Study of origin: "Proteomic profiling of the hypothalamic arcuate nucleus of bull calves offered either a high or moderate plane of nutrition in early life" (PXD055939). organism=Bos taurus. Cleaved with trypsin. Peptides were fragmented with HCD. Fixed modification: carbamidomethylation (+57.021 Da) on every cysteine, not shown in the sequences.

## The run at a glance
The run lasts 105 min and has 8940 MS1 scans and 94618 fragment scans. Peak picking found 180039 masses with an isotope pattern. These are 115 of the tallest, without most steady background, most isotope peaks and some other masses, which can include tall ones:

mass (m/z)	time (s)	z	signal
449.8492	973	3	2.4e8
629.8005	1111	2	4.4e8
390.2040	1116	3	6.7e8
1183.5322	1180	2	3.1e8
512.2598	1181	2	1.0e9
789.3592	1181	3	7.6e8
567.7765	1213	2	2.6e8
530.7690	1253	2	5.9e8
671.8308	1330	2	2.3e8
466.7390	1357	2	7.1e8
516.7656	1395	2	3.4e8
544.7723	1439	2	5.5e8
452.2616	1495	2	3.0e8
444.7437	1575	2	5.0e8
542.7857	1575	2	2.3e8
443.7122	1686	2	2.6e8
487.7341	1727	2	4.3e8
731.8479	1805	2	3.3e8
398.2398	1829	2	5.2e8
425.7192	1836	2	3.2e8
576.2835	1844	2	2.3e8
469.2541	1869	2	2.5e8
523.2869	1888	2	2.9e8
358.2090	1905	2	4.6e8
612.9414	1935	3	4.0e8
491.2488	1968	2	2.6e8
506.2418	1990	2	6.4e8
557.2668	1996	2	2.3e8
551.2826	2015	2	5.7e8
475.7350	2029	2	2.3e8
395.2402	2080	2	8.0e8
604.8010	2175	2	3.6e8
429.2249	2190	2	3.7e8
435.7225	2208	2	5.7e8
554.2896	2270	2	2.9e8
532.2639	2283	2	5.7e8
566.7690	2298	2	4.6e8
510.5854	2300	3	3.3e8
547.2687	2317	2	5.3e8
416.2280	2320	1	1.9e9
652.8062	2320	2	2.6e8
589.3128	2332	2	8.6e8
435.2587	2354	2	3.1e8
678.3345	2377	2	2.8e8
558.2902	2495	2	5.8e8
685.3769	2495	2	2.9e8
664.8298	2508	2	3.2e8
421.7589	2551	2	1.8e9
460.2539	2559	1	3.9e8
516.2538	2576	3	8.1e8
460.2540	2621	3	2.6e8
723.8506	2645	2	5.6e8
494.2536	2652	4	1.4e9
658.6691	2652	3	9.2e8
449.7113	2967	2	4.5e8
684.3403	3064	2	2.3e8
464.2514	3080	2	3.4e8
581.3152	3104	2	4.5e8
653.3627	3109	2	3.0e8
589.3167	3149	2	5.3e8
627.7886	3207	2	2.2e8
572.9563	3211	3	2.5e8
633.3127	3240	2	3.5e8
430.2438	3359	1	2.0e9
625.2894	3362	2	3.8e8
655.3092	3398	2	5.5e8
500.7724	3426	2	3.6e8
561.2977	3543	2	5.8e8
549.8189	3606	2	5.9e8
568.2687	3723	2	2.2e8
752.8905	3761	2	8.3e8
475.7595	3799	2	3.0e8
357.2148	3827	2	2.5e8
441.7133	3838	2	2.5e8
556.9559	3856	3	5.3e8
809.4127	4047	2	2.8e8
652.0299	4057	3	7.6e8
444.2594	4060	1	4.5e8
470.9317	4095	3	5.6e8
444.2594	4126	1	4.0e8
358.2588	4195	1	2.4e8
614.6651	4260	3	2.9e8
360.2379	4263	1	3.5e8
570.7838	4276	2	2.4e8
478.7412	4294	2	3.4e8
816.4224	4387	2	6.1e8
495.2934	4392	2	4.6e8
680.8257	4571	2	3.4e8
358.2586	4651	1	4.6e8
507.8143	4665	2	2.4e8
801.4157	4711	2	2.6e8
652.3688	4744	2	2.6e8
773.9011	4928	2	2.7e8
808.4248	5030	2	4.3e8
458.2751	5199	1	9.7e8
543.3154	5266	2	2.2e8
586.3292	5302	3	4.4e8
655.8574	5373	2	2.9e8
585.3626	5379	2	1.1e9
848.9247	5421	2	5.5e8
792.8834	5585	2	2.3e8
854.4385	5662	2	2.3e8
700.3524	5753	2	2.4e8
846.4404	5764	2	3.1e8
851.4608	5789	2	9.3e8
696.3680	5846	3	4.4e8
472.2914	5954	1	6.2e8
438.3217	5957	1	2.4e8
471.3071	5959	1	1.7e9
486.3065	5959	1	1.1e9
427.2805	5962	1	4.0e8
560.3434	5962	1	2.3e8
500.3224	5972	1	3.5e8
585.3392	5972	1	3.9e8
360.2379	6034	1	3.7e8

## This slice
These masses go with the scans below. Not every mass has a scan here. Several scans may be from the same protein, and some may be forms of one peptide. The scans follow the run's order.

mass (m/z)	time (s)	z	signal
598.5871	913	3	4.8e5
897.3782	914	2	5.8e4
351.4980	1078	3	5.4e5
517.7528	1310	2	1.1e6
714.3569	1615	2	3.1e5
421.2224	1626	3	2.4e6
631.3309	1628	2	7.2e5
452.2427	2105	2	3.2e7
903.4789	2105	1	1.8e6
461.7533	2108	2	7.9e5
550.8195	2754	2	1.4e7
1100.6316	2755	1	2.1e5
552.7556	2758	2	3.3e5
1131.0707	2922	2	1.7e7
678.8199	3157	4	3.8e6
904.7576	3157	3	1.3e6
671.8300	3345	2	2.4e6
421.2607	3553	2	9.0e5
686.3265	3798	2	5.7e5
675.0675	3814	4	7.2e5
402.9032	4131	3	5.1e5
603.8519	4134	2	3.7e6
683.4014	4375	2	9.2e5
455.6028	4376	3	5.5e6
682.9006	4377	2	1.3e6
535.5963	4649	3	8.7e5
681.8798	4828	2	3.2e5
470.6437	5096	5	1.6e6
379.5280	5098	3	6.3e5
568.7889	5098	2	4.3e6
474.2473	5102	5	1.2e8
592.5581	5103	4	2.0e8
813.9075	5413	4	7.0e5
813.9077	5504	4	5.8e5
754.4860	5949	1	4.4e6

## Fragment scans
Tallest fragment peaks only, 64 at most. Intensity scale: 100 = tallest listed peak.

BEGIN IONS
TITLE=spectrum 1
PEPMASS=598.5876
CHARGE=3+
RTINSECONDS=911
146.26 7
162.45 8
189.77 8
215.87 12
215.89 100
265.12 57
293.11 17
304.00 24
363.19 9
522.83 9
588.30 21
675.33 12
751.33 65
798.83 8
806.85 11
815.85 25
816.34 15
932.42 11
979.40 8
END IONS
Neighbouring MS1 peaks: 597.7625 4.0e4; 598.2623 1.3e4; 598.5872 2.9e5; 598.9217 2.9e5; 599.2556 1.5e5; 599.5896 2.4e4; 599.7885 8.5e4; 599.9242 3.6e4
Fragment annotation: y3 = 363.19, y5 = 588.30, y6 = 675.33, y8 = 932.42, y13^2 = 751.33, y14^2 = 815.85, b2 = 293.11, y14-H2O^2 = 806.85, a2 = 265.12
Peptide matches:
1. YESTDHEEQSPQSEK, probability 0.90
From: Ubiquitin carboxyl-terminal hydrolase 8 (USP8, Q0IIM6)

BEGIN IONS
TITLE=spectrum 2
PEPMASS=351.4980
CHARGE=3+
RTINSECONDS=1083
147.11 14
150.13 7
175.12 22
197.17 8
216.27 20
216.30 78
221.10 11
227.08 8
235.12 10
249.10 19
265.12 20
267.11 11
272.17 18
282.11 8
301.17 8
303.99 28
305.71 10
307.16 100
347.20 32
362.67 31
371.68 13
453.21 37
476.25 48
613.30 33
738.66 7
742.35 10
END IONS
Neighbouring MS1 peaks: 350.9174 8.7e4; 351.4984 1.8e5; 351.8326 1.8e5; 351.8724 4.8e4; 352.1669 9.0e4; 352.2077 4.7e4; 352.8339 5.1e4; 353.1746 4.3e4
Fragment annotation: y1 = 175.12, y3 = 347.20, y4 = 476.25, y5 = 613.30, y5^2 = 307.16, y6 = 742.35, y6^2 = 371.68, y7^2 = 453.21, y6-H2O^2 = 362.67, int EH-H2O = 249.10, int EH = 267.11
Peptide matches:
1. FYEHEATR, probability 0.99
From: Elongation factor 1-delta (eef1d, L7R4Y6)

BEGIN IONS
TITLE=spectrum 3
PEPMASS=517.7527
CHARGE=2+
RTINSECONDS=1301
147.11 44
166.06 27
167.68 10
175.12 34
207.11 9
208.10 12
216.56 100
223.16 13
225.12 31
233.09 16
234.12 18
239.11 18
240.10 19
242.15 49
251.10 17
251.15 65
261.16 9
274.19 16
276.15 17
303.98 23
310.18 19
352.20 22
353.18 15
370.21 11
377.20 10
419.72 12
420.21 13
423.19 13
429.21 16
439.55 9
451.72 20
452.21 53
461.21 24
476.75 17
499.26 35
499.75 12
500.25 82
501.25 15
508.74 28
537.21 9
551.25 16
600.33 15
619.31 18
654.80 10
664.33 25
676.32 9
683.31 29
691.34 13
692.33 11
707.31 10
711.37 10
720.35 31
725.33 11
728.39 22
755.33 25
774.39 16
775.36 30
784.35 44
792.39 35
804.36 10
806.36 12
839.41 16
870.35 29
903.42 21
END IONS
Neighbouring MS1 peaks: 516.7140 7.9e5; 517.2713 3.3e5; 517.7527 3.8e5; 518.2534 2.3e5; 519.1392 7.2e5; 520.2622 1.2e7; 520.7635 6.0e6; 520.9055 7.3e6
Fragment annotation: y1 = 147.11, y2 = 310.18, y5 = 683.31, y6 = 784.35, y7^2 = 461.21, b2 = 251.15, b3 = 352.20, b6 = 725.33, y5-CH4SO = 619.31, y6-CH4SO = 720.35, y7-CH4SO^2 = 429.21, y7-H2O^2 = 452.21, b6-H2O = 707.31, a2 = 223.16, p-H2O^2 = 508.74
Peptide matches:
1. IHTPM[Oxidation]EYK, probability 0.99
From: Isocitrate dehydrogenase [NAD] subunit beta, mitochondrial (IDH3B, O77784)

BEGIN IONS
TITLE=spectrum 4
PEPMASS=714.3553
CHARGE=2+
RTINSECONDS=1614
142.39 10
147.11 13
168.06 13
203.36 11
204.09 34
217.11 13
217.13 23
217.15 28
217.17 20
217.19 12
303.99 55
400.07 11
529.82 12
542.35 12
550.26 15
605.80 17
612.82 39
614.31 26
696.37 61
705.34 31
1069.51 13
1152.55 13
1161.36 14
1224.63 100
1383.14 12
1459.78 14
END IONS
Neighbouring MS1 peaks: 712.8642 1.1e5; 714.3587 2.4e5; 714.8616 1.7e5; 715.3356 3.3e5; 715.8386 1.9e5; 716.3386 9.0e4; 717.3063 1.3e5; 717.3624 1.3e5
Fragment annotation: -
Peptide matches: none found

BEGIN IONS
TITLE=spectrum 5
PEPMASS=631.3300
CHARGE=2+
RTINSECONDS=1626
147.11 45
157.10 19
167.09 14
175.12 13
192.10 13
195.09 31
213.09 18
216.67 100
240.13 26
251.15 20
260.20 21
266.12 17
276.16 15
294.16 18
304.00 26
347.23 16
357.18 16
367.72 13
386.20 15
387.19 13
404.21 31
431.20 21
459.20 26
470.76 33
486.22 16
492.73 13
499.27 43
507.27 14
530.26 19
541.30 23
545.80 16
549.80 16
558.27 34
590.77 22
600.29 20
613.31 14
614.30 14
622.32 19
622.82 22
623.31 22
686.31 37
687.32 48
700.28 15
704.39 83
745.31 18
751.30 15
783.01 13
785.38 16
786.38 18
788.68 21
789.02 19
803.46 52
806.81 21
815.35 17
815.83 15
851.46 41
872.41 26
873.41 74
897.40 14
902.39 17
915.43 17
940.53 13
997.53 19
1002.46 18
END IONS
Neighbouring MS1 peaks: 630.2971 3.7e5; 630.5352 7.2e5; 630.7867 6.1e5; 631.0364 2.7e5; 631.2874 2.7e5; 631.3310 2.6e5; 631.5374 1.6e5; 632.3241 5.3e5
Fragment annotation: y1 = 147.11, y2 = 260.20, y3 = 347.23, y7 = 704.39, y8 = 803.46, y9 = 940.53, y9^2 = 470.76, y10 = 997.53, y10^2 = 499.27, y11^2 = 549.80, b4 = 459.20, b5 = 558.27, b9 = 915.43, b10 = 1002.46, b10-H2O^2 = 492.73, a4 = 431.20, p-H2O^2 = 622.32, p-NH3^2 = 622.82, int GHV = 294.16
Peptide matches:
1. YTGHVGSVNSIK, probability 0.99
From: WD repeat-containing protein 37 (WDR37, A0ABI0NSG5)

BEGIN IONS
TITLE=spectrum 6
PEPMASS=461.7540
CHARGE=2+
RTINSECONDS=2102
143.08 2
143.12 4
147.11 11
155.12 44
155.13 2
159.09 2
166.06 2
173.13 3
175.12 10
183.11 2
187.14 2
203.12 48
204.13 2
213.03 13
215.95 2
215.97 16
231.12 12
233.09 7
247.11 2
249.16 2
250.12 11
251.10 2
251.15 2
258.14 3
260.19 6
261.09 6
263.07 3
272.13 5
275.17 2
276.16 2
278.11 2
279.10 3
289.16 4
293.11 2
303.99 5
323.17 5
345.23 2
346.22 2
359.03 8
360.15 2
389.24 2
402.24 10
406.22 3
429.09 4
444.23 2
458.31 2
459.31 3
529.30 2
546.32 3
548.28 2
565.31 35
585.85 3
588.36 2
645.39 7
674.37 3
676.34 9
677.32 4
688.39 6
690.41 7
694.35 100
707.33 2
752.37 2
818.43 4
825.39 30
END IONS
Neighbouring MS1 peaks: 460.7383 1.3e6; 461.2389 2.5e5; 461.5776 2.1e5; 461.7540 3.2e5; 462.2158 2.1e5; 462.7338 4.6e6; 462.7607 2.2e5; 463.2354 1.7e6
Fragment annotation: y1 = 147.11, y2 = 260.19, y5 = 546.32, y6 = 645.39, b2 = 278.11, y5-NH3 = 529.30, b2-NH3 = 261.09, b3-NH3 = 360.15, a2 = 250.12
Peptide matches:
1. NYVQSALK, probability 0.90
From: Ubiquitin carboxyl-terminal hydrolase 8 (USP8, Q0IIM6)

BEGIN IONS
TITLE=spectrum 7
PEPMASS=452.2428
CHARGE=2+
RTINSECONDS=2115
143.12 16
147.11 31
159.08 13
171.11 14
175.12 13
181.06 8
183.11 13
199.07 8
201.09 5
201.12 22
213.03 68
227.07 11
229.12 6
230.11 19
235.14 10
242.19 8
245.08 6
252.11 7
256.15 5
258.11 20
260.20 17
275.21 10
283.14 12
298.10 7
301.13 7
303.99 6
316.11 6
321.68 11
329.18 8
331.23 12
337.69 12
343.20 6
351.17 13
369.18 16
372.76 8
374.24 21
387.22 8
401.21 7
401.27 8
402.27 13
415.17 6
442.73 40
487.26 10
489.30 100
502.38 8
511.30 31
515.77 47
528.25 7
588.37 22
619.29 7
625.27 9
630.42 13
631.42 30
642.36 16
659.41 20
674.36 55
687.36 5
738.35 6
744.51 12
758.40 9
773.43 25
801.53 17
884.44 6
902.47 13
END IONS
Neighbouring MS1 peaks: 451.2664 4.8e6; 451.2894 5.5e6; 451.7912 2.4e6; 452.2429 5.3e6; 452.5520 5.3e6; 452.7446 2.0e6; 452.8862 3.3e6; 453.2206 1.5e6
Fragment annotation: y1 = 147.11, y2 = 260.20, y3 = 331.23, y4 = 402.27, y5 = 489.30, y6 = 588.37, y7 = 659.41, b2 = 245.08, b3 = 316.11, y2-H2O = 242.19, b2-H2O = 227.07, b3-H2O = 298.10, int SAA = 230.11, int AVSA = 329.18, int SAAL = 343.20
Peptide matches:
1. EDAVSAALK, probability 0.99
From: Lumican (LUM, Q05443)

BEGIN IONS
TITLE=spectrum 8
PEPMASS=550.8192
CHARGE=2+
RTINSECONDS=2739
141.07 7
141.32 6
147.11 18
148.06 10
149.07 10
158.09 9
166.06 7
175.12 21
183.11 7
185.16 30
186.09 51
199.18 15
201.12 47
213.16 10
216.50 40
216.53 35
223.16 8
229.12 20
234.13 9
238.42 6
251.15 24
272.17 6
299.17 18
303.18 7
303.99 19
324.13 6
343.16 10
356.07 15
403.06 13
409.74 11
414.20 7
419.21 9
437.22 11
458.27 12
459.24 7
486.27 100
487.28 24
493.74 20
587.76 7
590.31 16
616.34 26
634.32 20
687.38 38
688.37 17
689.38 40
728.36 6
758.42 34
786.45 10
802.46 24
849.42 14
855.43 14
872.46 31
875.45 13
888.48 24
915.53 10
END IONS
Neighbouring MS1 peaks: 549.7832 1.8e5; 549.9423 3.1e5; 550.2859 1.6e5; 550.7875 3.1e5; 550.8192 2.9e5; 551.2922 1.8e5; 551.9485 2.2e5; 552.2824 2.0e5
Fragment annotation: y1 = 147.11, y5 = 590.31, y6 = 689.38, y7 = 802.46, b2 = 186.09, b3 = 299.17, a2 = 158.09
Peptide matches:
1. ANIIVVDTQK, probability 0.99
From: Long-chain-fatty-acid--CoA ligase ACSBG1 (ACSBG1, Q2KHW5)
Another precursor seems to contribute: DLNAAEALQR/2 at m/z 550.79, with y1 = 175.12, b2 = 229.12, y2 = 303.18, b3 = 343.16, b4 = 414.20, y5 = 616.34, y6 = 687.38, y7 = 758.42, y8 = 872.46

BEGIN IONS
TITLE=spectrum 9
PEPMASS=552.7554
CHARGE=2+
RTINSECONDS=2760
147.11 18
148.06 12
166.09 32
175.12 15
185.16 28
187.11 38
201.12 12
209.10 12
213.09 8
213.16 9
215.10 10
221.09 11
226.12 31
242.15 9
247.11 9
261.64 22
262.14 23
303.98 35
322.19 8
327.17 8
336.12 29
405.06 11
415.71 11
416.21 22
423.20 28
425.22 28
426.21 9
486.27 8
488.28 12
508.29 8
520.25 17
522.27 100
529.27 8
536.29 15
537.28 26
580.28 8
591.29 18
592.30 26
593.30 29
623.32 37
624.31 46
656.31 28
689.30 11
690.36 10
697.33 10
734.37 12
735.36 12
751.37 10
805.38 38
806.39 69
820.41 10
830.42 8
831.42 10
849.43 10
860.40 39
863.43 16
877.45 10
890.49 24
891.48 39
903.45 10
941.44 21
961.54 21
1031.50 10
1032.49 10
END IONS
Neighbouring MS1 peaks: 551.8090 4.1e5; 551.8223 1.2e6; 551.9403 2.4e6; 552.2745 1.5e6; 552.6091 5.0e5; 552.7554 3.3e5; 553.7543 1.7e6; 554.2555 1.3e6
Fragment annotation: y1 = 147.11, y6 = 656.31, y9 = 941.44, b2 = 221.09, b3 = 336.12, y7-H2O = 751.37, y8-CH4SO = 820.41
Peptide matches:
1. YGDLSAM[Oxidation]GFK, probability 0.90
From: Long-chain-fatty-acid--CoA ligase ACSBG1 (ACSBG1, Q2KHW5)
Another precursor seems to contribute: DVAHLGPDPQTPYSR/3 at m/z 551.61, with y1 = 175.12, b2 = 215.10, b4 = 423.20, y3 = 425.22, y4 = 522.27, b6 = 593.30, y5 = 623.32, b8 = 805.38

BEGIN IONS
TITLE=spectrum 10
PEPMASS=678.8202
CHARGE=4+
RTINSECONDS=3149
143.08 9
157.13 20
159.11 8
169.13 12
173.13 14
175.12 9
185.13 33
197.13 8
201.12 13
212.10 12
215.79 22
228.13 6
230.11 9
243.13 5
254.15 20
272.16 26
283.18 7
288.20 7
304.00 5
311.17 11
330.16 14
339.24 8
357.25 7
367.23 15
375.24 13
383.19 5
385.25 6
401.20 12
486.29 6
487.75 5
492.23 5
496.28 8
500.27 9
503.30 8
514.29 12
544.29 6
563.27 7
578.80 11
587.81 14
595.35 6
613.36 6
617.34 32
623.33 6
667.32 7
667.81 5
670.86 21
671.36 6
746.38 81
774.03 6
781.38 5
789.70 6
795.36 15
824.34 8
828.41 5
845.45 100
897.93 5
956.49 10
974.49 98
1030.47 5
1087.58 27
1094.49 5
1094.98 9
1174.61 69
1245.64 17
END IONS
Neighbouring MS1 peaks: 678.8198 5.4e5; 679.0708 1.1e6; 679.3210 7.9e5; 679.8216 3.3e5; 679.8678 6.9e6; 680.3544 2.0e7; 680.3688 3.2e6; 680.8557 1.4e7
Fragment annotation: y4 = 492.23, y5 = 563.27, y7 = 824.34, y18^2 = 1094.49, y20^3 = 795.36, b2 = 143.08, b3 = 230.11, b3-H2O = 212.10, b4-H2O = 311.17
Peptide matches:
1. AASVPVEFQEHHLSEVQNM[Oxidation]ASEEK, probability 0.90
From: Isocitrate dehydrogenase [NAD] subunit beta, mitochondrial (IDH3B, O77784)

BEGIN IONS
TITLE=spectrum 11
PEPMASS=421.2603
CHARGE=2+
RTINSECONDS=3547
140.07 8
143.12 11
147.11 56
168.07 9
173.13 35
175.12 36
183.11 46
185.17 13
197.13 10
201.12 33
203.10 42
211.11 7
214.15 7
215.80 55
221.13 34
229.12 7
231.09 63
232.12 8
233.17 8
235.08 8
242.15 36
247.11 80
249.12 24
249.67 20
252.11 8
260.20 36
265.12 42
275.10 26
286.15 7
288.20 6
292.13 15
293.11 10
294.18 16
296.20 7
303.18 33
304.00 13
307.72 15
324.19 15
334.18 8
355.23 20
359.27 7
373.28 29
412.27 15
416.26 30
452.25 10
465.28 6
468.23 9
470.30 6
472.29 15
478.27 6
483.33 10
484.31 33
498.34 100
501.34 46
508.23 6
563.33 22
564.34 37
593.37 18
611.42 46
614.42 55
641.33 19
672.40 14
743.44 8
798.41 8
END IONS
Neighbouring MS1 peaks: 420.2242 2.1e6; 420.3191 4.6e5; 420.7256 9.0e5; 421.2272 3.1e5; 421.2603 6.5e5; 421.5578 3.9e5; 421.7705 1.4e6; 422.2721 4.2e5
Fragment annotation: y1 = 175.12, y2 = 288.20, y4 = 498.34, y4^2 = 249.67, y5 = 611.42, b2 = 231.09, a2 = 203.10
Peptide matches:
1. TELPIIR, probability 0.90
From: Long-chain-fatty-acid--CoA ligase ACSBG1 (ACSBG1, Q2KHW5) (or a close relative)

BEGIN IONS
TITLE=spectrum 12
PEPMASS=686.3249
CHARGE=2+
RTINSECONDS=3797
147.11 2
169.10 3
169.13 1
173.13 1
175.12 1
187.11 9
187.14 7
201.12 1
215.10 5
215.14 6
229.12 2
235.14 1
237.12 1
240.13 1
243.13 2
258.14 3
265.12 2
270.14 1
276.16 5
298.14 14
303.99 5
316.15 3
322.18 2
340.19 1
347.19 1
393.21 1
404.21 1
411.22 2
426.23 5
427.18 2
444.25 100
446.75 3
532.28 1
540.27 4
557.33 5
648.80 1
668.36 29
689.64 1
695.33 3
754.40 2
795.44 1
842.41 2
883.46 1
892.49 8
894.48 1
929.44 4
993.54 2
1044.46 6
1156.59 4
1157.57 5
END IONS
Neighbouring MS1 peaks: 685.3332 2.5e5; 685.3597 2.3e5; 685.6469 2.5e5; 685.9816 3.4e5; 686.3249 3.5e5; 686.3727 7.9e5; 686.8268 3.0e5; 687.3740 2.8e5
Fragment annotation: y1 = 147.11, y3 = 404.21, y4 = 532.28, y5 = 695.33, y6 = 842.41, y7 = 929.44, y8 = 1044.46, b2 = 215.10, y2-NH3 = 258.14, a2 = 187.11
Peptide matches:
1. DVIDSFYQEQK, probability 0.90
From: Long-chain-fatty-acid--CoA ligase ACSBG1 (ACSBG1, Q2KHW5)

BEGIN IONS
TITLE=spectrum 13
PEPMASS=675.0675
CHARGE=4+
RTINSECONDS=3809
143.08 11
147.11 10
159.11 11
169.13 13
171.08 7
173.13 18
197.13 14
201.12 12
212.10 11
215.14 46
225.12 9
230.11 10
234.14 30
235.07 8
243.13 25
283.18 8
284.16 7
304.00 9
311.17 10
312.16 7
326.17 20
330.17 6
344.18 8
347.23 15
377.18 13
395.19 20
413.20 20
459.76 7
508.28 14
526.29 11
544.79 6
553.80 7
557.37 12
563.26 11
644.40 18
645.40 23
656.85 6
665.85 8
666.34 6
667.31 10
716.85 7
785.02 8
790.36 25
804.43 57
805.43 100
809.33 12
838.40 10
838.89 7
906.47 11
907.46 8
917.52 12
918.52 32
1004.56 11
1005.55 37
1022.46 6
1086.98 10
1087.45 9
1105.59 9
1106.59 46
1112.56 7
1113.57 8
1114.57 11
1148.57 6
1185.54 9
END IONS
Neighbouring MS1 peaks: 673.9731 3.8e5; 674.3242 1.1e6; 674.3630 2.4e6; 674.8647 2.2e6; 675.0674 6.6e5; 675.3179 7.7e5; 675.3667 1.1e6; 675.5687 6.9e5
Against scan 10, the neutral mass is about 15.01 Da lighter. The peaks in common include that scan's b2, b3 and y5. Moved by the same mass, divided by the ion's charge: scan 10's y7 to 809.33, y18^2 to 1086.98, y20^3 to 790.36.
Fragment annotation: y1 = 147.11, y5 = 563.26, y7 = 809.33, y17^2 = 1022.46, y18^2 = 1086.98, y20^3 = 790.36, b2 = 143.08, b3 = 230.11, b3-H2O = 212.10, b4-H2O = 311.17
Peptide matches:
1. AASVPVEFQEHHLSEVQN[Deamidated]MASEEK, probability 0.80
From: Isocitrate dehydrogenase [NAD] subunit beta, mitochondrial (IDH3B, O77784), if the peptide is right

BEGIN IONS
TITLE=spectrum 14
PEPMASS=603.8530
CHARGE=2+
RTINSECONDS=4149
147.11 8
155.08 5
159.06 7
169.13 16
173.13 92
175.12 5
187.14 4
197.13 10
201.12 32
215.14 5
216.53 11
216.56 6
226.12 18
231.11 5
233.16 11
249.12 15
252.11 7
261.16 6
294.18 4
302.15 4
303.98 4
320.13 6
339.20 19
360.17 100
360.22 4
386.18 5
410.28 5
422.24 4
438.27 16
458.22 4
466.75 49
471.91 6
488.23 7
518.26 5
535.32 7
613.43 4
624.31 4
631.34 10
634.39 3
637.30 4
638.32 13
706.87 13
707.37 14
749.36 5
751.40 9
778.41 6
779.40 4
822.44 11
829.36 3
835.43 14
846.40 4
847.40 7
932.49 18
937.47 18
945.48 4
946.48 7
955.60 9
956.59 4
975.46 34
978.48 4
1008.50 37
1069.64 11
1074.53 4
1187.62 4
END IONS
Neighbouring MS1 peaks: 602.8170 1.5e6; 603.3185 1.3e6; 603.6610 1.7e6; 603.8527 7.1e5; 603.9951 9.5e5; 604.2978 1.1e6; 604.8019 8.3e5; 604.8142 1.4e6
Fragment annotation: y1 = 175.12, y5 = 613.43, y8 = 955.60, y9 = 1069.64, y9^2 = 535.32, b2 = 252.11
Peptide matches:
1. HNNLDLVIIR, probability 0.90
From: Isocitrate dehydrogenase [NAD] subunit beta, mitochondrial (IDH3B, O77784)
Another precursor seems to contribute: EFPGFLENQK/2 at m/z 604.80, with y1 = 147.11, y4 = 518.26, y5 = 631.34, y6 = 778.41, y7 = 835.43, y8 = 932.49

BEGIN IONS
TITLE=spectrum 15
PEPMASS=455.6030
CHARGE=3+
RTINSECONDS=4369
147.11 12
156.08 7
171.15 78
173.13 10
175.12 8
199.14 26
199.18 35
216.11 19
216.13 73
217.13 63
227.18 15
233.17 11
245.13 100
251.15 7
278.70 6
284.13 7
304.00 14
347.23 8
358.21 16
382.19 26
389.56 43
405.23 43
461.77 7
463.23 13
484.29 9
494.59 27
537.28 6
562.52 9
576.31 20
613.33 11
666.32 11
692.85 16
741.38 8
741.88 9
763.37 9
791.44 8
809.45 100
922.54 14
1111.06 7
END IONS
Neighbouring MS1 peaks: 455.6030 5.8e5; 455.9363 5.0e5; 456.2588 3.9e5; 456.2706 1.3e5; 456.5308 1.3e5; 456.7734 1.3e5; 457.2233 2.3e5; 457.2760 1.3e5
Fragment annotation: y1 = 147.11, y3 = 347.23, y4 = 484.29, y5 = 613.33, y7 = 809.45, y7^2 = 405.23, y8 = 922.54, y8^2 = 461.77, y10^3 = 389.56, b2 = 199.14, y2-H2O = 216.13, y7-H2O = 791.44, a2 = 171.15, int PF-CO = 217.13, int PF = 245.13, int HI = 251.15, int PFI = 358.21, int PVEH = 463.23, int PVEHI = 576.31
Peptide matches:
1. VVPFIPVEHISK, probability 0.99
From: GDNF family receptor alpha-1 (GFRA1, A0A3Q1N8H3)

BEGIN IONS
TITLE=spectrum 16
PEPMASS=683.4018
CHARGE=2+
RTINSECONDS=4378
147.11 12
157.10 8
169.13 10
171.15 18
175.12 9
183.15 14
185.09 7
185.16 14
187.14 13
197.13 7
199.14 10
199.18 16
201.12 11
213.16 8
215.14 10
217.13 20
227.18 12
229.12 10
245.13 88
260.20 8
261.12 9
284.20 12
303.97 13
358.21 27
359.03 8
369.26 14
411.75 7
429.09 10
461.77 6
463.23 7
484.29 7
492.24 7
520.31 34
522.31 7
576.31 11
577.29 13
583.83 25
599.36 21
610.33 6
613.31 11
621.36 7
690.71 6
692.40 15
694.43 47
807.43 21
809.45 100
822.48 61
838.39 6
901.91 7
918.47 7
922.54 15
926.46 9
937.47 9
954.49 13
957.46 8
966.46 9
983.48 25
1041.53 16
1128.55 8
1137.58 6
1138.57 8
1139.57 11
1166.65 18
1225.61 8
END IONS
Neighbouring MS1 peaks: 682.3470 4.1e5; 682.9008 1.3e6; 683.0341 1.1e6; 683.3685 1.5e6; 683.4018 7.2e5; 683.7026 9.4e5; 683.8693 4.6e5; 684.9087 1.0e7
Fragment annotation: y1 = 147.11, y4 = 484.29, y7 = 809.45, y8 = 922.54, y8^2 = 461.77, y10 = 1166.65, y10^2 = 583.83, b2 = 199.14, a2 = 171.15, int PFI = 358.21, int PVEH = 463.23, int PVEHI = 576.31
Peptide matches:
1. VVPFIPVEHISK isolated at M+1, probability 0.65
From: GDNF family receptor alpha-1 (GFRA1, A0A3Q1N8H3), if the peptide is right

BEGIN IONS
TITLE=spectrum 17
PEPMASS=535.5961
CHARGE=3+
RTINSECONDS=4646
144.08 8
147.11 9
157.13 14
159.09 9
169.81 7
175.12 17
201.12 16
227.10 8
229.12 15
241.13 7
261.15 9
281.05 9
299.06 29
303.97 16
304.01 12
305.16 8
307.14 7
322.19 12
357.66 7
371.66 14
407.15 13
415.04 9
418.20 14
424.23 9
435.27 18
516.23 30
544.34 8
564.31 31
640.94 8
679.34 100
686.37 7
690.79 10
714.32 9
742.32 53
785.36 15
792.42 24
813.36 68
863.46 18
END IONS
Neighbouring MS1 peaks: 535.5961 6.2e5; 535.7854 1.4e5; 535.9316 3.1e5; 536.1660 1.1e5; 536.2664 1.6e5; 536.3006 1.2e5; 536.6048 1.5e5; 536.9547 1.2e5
Fragment annotation: -
Peptide matches: unidentified

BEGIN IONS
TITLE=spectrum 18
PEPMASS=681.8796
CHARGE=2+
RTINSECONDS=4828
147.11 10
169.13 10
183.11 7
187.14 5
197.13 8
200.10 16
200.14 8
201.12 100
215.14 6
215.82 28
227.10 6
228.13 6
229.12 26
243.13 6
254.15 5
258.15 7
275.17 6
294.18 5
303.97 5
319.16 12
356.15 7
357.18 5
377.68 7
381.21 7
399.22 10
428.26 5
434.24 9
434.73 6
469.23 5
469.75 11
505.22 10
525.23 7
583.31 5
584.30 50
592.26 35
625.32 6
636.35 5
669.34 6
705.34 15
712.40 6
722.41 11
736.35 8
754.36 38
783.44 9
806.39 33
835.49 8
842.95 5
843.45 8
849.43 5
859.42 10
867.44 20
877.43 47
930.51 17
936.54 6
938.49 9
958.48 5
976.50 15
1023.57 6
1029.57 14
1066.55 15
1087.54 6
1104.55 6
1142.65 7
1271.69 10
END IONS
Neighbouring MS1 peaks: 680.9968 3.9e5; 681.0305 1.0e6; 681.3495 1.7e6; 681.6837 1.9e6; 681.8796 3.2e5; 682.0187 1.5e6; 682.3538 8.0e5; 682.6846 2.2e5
Fragment annotation: y1 = 147.11, y6 = 722.41, y7 = 835.49, y8 = 936.54, y9 = 1023.57, b2 = 227.10, y2-H2O = 258.15
Peptide matches:
1. EPLSTIGLIYEK, probability 0.90
From: Serine/threonine-protein kinase TBK1 (TBK1, A0AAA9TWW0)
Another precursor seems to contribute: DLEGENIEIVFAKPPDQK/3 at m/z 681.35, with b2 = 229.12, y2 = 275.17, y5 = 584.30, y6 = 712.40, y7 = 783.44, y8 = 930.51, y9 = 1029.57, y10 = 1142.65, y11 = 1271.69

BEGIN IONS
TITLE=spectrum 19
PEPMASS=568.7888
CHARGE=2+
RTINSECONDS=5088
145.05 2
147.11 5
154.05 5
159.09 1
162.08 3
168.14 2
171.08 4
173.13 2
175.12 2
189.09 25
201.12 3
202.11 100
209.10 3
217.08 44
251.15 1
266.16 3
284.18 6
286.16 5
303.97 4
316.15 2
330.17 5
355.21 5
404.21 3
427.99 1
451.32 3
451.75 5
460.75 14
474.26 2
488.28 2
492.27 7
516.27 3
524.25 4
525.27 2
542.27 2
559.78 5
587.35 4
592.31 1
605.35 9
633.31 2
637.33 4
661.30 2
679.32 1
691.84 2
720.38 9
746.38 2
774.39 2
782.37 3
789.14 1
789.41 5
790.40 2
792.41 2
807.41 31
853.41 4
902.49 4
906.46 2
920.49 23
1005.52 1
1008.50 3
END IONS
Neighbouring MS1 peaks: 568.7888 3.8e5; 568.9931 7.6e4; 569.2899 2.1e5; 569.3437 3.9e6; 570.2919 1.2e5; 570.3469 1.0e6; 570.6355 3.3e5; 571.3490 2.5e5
Fragment annotation: y1 = 147.11, y3 = 355.21, y4 = 492.27, y5 = 605.35, y6 = 720.38, y7 = 807.41, y7^2 = 404.21, y8 = 920.49, y8^2 = 460.75, y9^2 = 525.27, b2 = 217.08, b3 = 330.17, b7 = 782.37, b8 = 853.41, y2-H2O = 266.16, y4-H2O = 474.26, y8-H2O = 902.49, y8-H2O^2 = 451.75, y9-H2O^2 = 516.27, a2 = 189.09, p-H2O^2 = 559.78, int LS-CO = 173.13, int LS = 201.12, int HA = 209.10, int LH = 251.15, int LSD = 316.15
Peptide matches:
1. SELSDLHAHK, probability 0.99
From: Hemoglobin subunit alpha (HBA, P01966) (or a close relative)

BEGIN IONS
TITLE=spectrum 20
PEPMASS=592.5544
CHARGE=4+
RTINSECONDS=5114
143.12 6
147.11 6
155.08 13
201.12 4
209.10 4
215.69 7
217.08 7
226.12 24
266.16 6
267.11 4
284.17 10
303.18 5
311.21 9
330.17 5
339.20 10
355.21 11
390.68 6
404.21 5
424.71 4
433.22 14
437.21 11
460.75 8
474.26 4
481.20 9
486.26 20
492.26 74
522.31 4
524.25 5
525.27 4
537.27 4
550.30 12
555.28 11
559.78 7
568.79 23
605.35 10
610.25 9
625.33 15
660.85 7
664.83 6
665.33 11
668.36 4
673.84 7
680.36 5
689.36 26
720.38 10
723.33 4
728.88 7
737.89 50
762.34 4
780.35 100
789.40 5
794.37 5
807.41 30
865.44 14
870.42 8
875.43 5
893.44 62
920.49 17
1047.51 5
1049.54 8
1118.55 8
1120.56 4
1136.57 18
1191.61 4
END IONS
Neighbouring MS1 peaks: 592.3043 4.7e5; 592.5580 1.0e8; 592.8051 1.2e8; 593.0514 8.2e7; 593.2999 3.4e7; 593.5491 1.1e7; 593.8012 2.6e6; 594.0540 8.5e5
Against scan 19, the neutral mass is about 1230.63 Da heavier. Shared peaks include that scan's y3, y5, y6, y7, y7^2, y8, y8^2 and y9^2.
Fragment annotation: y1 = 147.11, y2 = 284.17, y3 = 355.21, y5 = 605.35, y5^2 = 303.18, y6 = 720.38, y7 = 807.41, y7^2 = 404.21, y8 = 920.49, y8^2 = 460.75, y9 = 1049.54, y9^2 = 525.27, y10 = 1136.57, y10^2 = 568.79, y11^2 = 625.33, y12^2 = 660.85, y13^2 = 689.36, y14^2 = 737.89, b4 = 437.21, b5 = 550.30, b6 = 665.33, b7 = 780.35, b7^2 = 390.68, b8 = 893.44, b10 = 1047.51, b11 = 1118.55, b11^2 = 559.78, y2-H2O = 266.16, y4-H2O = 474.26, y7-H2O = 789.40, y13-H2O^2 = 680.36, y14-H2O^2 = 728.88, b7-H2O = 762.34, b8-H2O = 875.43, a2 = 143.12, a8 = 865.44, int PG = 155.08, int LS = 201.12, int HA = 209.10, int SE = 217.08, int PGA = 226.12, int EH = 267.11, int LSE = 330.17, int LPGA = 339.20, int HLDD = 481.20, int PGALSE = 555.28
Peptide matches:
1. AVEHLDDLPGALSELSDLHAHK, probability 0.99
From: Hemoglobin subunit alpha (HBA, P01966) (or a close relative)

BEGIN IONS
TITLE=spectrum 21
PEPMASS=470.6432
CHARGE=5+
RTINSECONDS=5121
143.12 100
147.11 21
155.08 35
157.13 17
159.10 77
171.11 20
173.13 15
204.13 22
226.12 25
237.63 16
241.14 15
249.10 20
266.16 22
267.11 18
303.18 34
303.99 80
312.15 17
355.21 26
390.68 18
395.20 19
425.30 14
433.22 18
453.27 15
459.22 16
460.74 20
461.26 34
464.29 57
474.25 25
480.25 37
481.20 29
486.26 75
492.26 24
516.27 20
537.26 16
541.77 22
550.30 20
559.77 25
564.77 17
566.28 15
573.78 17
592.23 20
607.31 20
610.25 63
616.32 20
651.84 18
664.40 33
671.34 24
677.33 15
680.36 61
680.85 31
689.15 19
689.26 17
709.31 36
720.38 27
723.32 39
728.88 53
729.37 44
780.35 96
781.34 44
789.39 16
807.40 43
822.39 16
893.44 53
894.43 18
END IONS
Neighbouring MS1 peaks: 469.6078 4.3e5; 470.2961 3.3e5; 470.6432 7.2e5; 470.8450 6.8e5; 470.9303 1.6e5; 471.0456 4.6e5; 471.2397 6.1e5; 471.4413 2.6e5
Fragment annotation: y1 = 147.11, y3 = 355.21, y4 = 492.26, y5^2 = 303.18, y6 = 720.38, y7 = 807.40, y9^2 = 516.27, y12^2 = 651.84, y13^2 = 680.36, y14^2 = 728.88, y14^3 = 486.26, b2 = 171.11, b5 = 550.30, b7 = 780.35, b7^2 = 390.68, b8 = 893.44, b11^2 = 559.77, b12^2 = 616.32, y2-H2O = 266.16, y7-H2O = 789.39, y7-H2O^2 = 395.20, y13-H2O^2 = 671.34, b12-H2O^2 = 607.31, a2 = 143.12, int PG = 155.08, int PGA = 226.12, int EH-H2O = 249.10, int EH = 267.11, int LSE[Dehydrated] = 312.15, int HLDD = 481.20
Peptide matches:
1. AVEHLDDLPGALSE[Dehydrated]LSDLHAHK, probability 0.45
2. AVEHLDDLPGALSELS[Dehydrated]DLHAHK, probability 0.30
3. AVEHLDDLPGALS[Dehydrated]ELSDLHAHK, probability 0.10
4. AVEHLDDLPGALSELSD[Dehydrated]LHAHK, probability 0.05
These differ only in where the modification sits.
From: Hemoglobin subunit alpha (HBA, P01966) (or a close relative)

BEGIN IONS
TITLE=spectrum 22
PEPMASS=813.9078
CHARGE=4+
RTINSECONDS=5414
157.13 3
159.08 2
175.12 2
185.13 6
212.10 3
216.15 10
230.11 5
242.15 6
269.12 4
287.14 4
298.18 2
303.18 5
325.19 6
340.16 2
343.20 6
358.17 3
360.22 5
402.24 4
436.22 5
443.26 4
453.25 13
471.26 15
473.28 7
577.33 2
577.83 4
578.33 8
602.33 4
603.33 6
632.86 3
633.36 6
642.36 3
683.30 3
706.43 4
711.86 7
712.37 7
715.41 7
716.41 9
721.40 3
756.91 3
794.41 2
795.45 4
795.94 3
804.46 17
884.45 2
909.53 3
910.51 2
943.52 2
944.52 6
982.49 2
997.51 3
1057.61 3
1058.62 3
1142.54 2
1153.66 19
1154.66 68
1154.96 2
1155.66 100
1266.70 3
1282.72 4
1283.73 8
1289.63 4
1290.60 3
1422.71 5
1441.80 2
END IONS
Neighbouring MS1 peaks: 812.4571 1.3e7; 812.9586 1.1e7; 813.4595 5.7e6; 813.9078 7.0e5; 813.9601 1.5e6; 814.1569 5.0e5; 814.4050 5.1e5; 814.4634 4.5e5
Fragment annotation: y9 = 997.51, y14 = 1422.71, y14^2 = 711.86, y17^2 = 884.45, y19^2 = 982.49, b2 = 230.11, b3 = 287.14, b11 = 1142.54, b12 = 1289.63, b2-H2O = 212.10, b3-H2O = 269.12
Peptide matches:
1. TQGEDVRVEGAFPVTMLPGDGVGPELM[Oxidation]HAVK, probability 0.60
From: Isocitrate dehydrogenase [NAD] subunit beta, mitochondrial (IDH3B, O77784), if the peptide is right
Another precursor seems to contribute: LAGTQPLEVLEAVQR/2 at m/z 812.46, with y1 = 175.12, b2 = 185.13, b3 = 242.15, y2 = 303.18, b4 = 343.20, y3 = 402.24, b5 = 471.26, y5 = 602.33, y6 = 715.41, y8 = 943.52, y10 = 1153.66

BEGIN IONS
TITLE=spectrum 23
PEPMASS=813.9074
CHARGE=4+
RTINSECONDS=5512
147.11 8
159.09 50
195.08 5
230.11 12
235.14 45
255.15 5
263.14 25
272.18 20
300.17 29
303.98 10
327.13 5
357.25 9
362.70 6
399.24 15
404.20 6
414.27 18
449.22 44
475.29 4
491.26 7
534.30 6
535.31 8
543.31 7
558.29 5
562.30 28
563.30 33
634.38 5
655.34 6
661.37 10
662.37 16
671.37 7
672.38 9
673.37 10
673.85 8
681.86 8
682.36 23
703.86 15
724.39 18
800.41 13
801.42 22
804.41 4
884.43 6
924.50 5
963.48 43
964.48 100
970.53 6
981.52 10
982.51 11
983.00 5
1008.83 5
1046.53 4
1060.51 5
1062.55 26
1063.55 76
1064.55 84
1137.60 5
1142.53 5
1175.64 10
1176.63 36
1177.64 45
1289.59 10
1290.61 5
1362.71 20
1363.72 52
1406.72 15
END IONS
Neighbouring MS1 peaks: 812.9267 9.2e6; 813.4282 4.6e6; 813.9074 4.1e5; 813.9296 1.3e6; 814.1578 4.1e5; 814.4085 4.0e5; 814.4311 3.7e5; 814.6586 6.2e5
Fragment annotation: y1 = 147.11, y8 = 924.50, y9 = 981.52, y9^2 = 491.26, y11 = 1137.60, y13^2 = 655.34, y14 = 1406.72, y14^2 = 703.86, y17^2 = 884.43, y19^2 = 982.51, b2 = 230.11, b11 = 1142.53, b12 = 1289.59, y9-NH3 = 964.48, y10-NH3 = 1063.55, b18-H2O^2 = 963.48, int PGDG = 327.13, int PVTM[Oxidation]L = 558.29, y10-NH3+i = 1064.55
Peptide matches:
1. TQGEDVRVEGAFPVTM[Oxidation]LPGDGVGPELMHAVK, probability 0.90
From: Isocitrate dehydrogenase [NAD] subunit beta, mitochondrial (IDH3B, O77784)
Another precursor seems to contribute: YVWLVYEQEGPLK/2 at m/z 812.42, with b2 = 263.14, y3 = 357.25, y4 = 414.27, b3 = 449.22, y5 = 543.31, b4 = 562.30, b5 = 661.37, y6 = 671.37, y7 = 800.41, y9 = 1062.55, y10 = 1175.64

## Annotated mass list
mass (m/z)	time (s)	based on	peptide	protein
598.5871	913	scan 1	YESTDHEEQSPQSEK	USP8
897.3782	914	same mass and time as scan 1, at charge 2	YESTDHEEQSPQSEK	USP8
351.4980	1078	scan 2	FYEHEATR	eef1d
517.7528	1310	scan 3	IHTPM[Oxidation]EYK	IDH3B
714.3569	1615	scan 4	not assigned	-
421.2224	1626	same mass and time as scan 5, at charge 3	YTGHVGSVNSIK	WDR37
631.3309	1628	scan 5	YTGHVGSVNSIK	WDR37
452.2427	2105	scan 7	EDAVSAALK	LUM
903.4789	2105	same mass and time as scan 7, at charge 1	EDAVSAALK	LUM
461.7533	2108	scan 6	NYVQSALK	USP8
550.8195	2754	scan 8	ANIIVVDTQK	ACSBG1
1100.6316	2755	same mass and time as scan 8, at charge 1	ANIIVVDTQK	ACSBG1
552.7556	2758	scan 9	YGDLSAM[Oxidation]GFK	ACSBG1
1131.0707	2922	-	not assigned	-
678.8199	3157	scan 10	AASVPVEFQEHHLSEVQNM[Oxidation]ASEEK	IDH3B
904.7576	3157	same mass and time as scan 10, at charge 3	AASVPVEFQEHHLSEVQNM[Oxidation]ASEEK	IDH3B
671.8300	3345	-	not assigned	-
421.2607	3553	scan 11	TELPIIR	ACSBG1 (or a close relative)
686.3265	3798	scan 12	DVIDSFYQEQK	ACSBG1
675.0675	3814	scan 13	AASVPVEFQEHHLSEVQN[Deamidated]MASEEK (uncertain)	IDH3B, if the peptide is right
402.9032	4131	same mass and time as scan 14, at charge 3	HNNLDLVIIR	IDH3B
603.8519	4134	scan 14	HNNLDLVIIR	IDH3B
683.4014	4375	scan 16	VVPFIPVEHISK isolated at M+1 (uncertain)	GFRA1, if the peptide is right
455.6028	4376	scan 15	VVPFIPVEHISK	GFRA1
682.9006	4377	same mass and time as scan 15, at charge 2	VVPFIPVEHISK	GFRA1
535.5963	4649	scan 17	not assigned	-
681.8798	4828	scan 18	EPLSTIGLIYEK	TBK1
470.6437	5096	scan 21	AVEHLDDLPGALSE[Dehydrated]LSDLHAHK (site uncertain)	HBA (or a close relative)
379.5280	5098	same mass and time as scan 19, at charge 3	SELSDLHAHK	HBA (or a close relative)
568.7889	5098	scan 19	SELSDLHAHK	HBA (or a close relative)
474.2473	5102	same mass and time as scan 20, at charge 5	AVEHLDDLPGALSELSDLHAHK	HBA (or a close relative)
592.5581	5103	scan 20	AVEHLDDLPGALSELSDLHAHK	HBA (or a close relative)
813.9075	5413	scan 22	TQGEDVRVEGAFPVTMLPGDGVGPELM[Oxidation]HAVK (uncertain)	IDH3B, if the peptide is right
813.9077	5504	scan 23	TQGEDVRVEGAFPVTM[Oxidation]LPGDGVGPELMHAVK	IDH3B
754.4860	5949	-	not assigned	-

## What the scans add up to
- Scans 1 and 6: 2 peptides of Ubiquitin carboxyl-terminal hydrolase 8 (USP8, Q0IIM6). These scans cover residues 35-42 and 424-438 of its 1085 residues.
- Scans 3, 10, 14 and 23: 4 peptides of Isocitrate dehydrogenase [NAD] subunit beta, mitochondrial (IDH3B, O77784). These scans cover residues 38-68, 73-96, 115-122 and 155-164 of its 385 residues. Scans 13 and 22 may belong here too.
- Scans 8, 9, 11 and 12: 4 peptides of Long-chain-fatty-acid--CoA ligase ACSBG1 (ACSBG1, Q2KHW5). These scans cover residues 99-108, 188-197, 572-578 and 696-706 of its 726 residues. 1 of the peptides could also come from a close relative.
- Scans 19, 20 and 21: 2 peptides of Hemoglobin subunit alpha (HBA, P01966). These scans cover residues 70-91 of its 142 residues.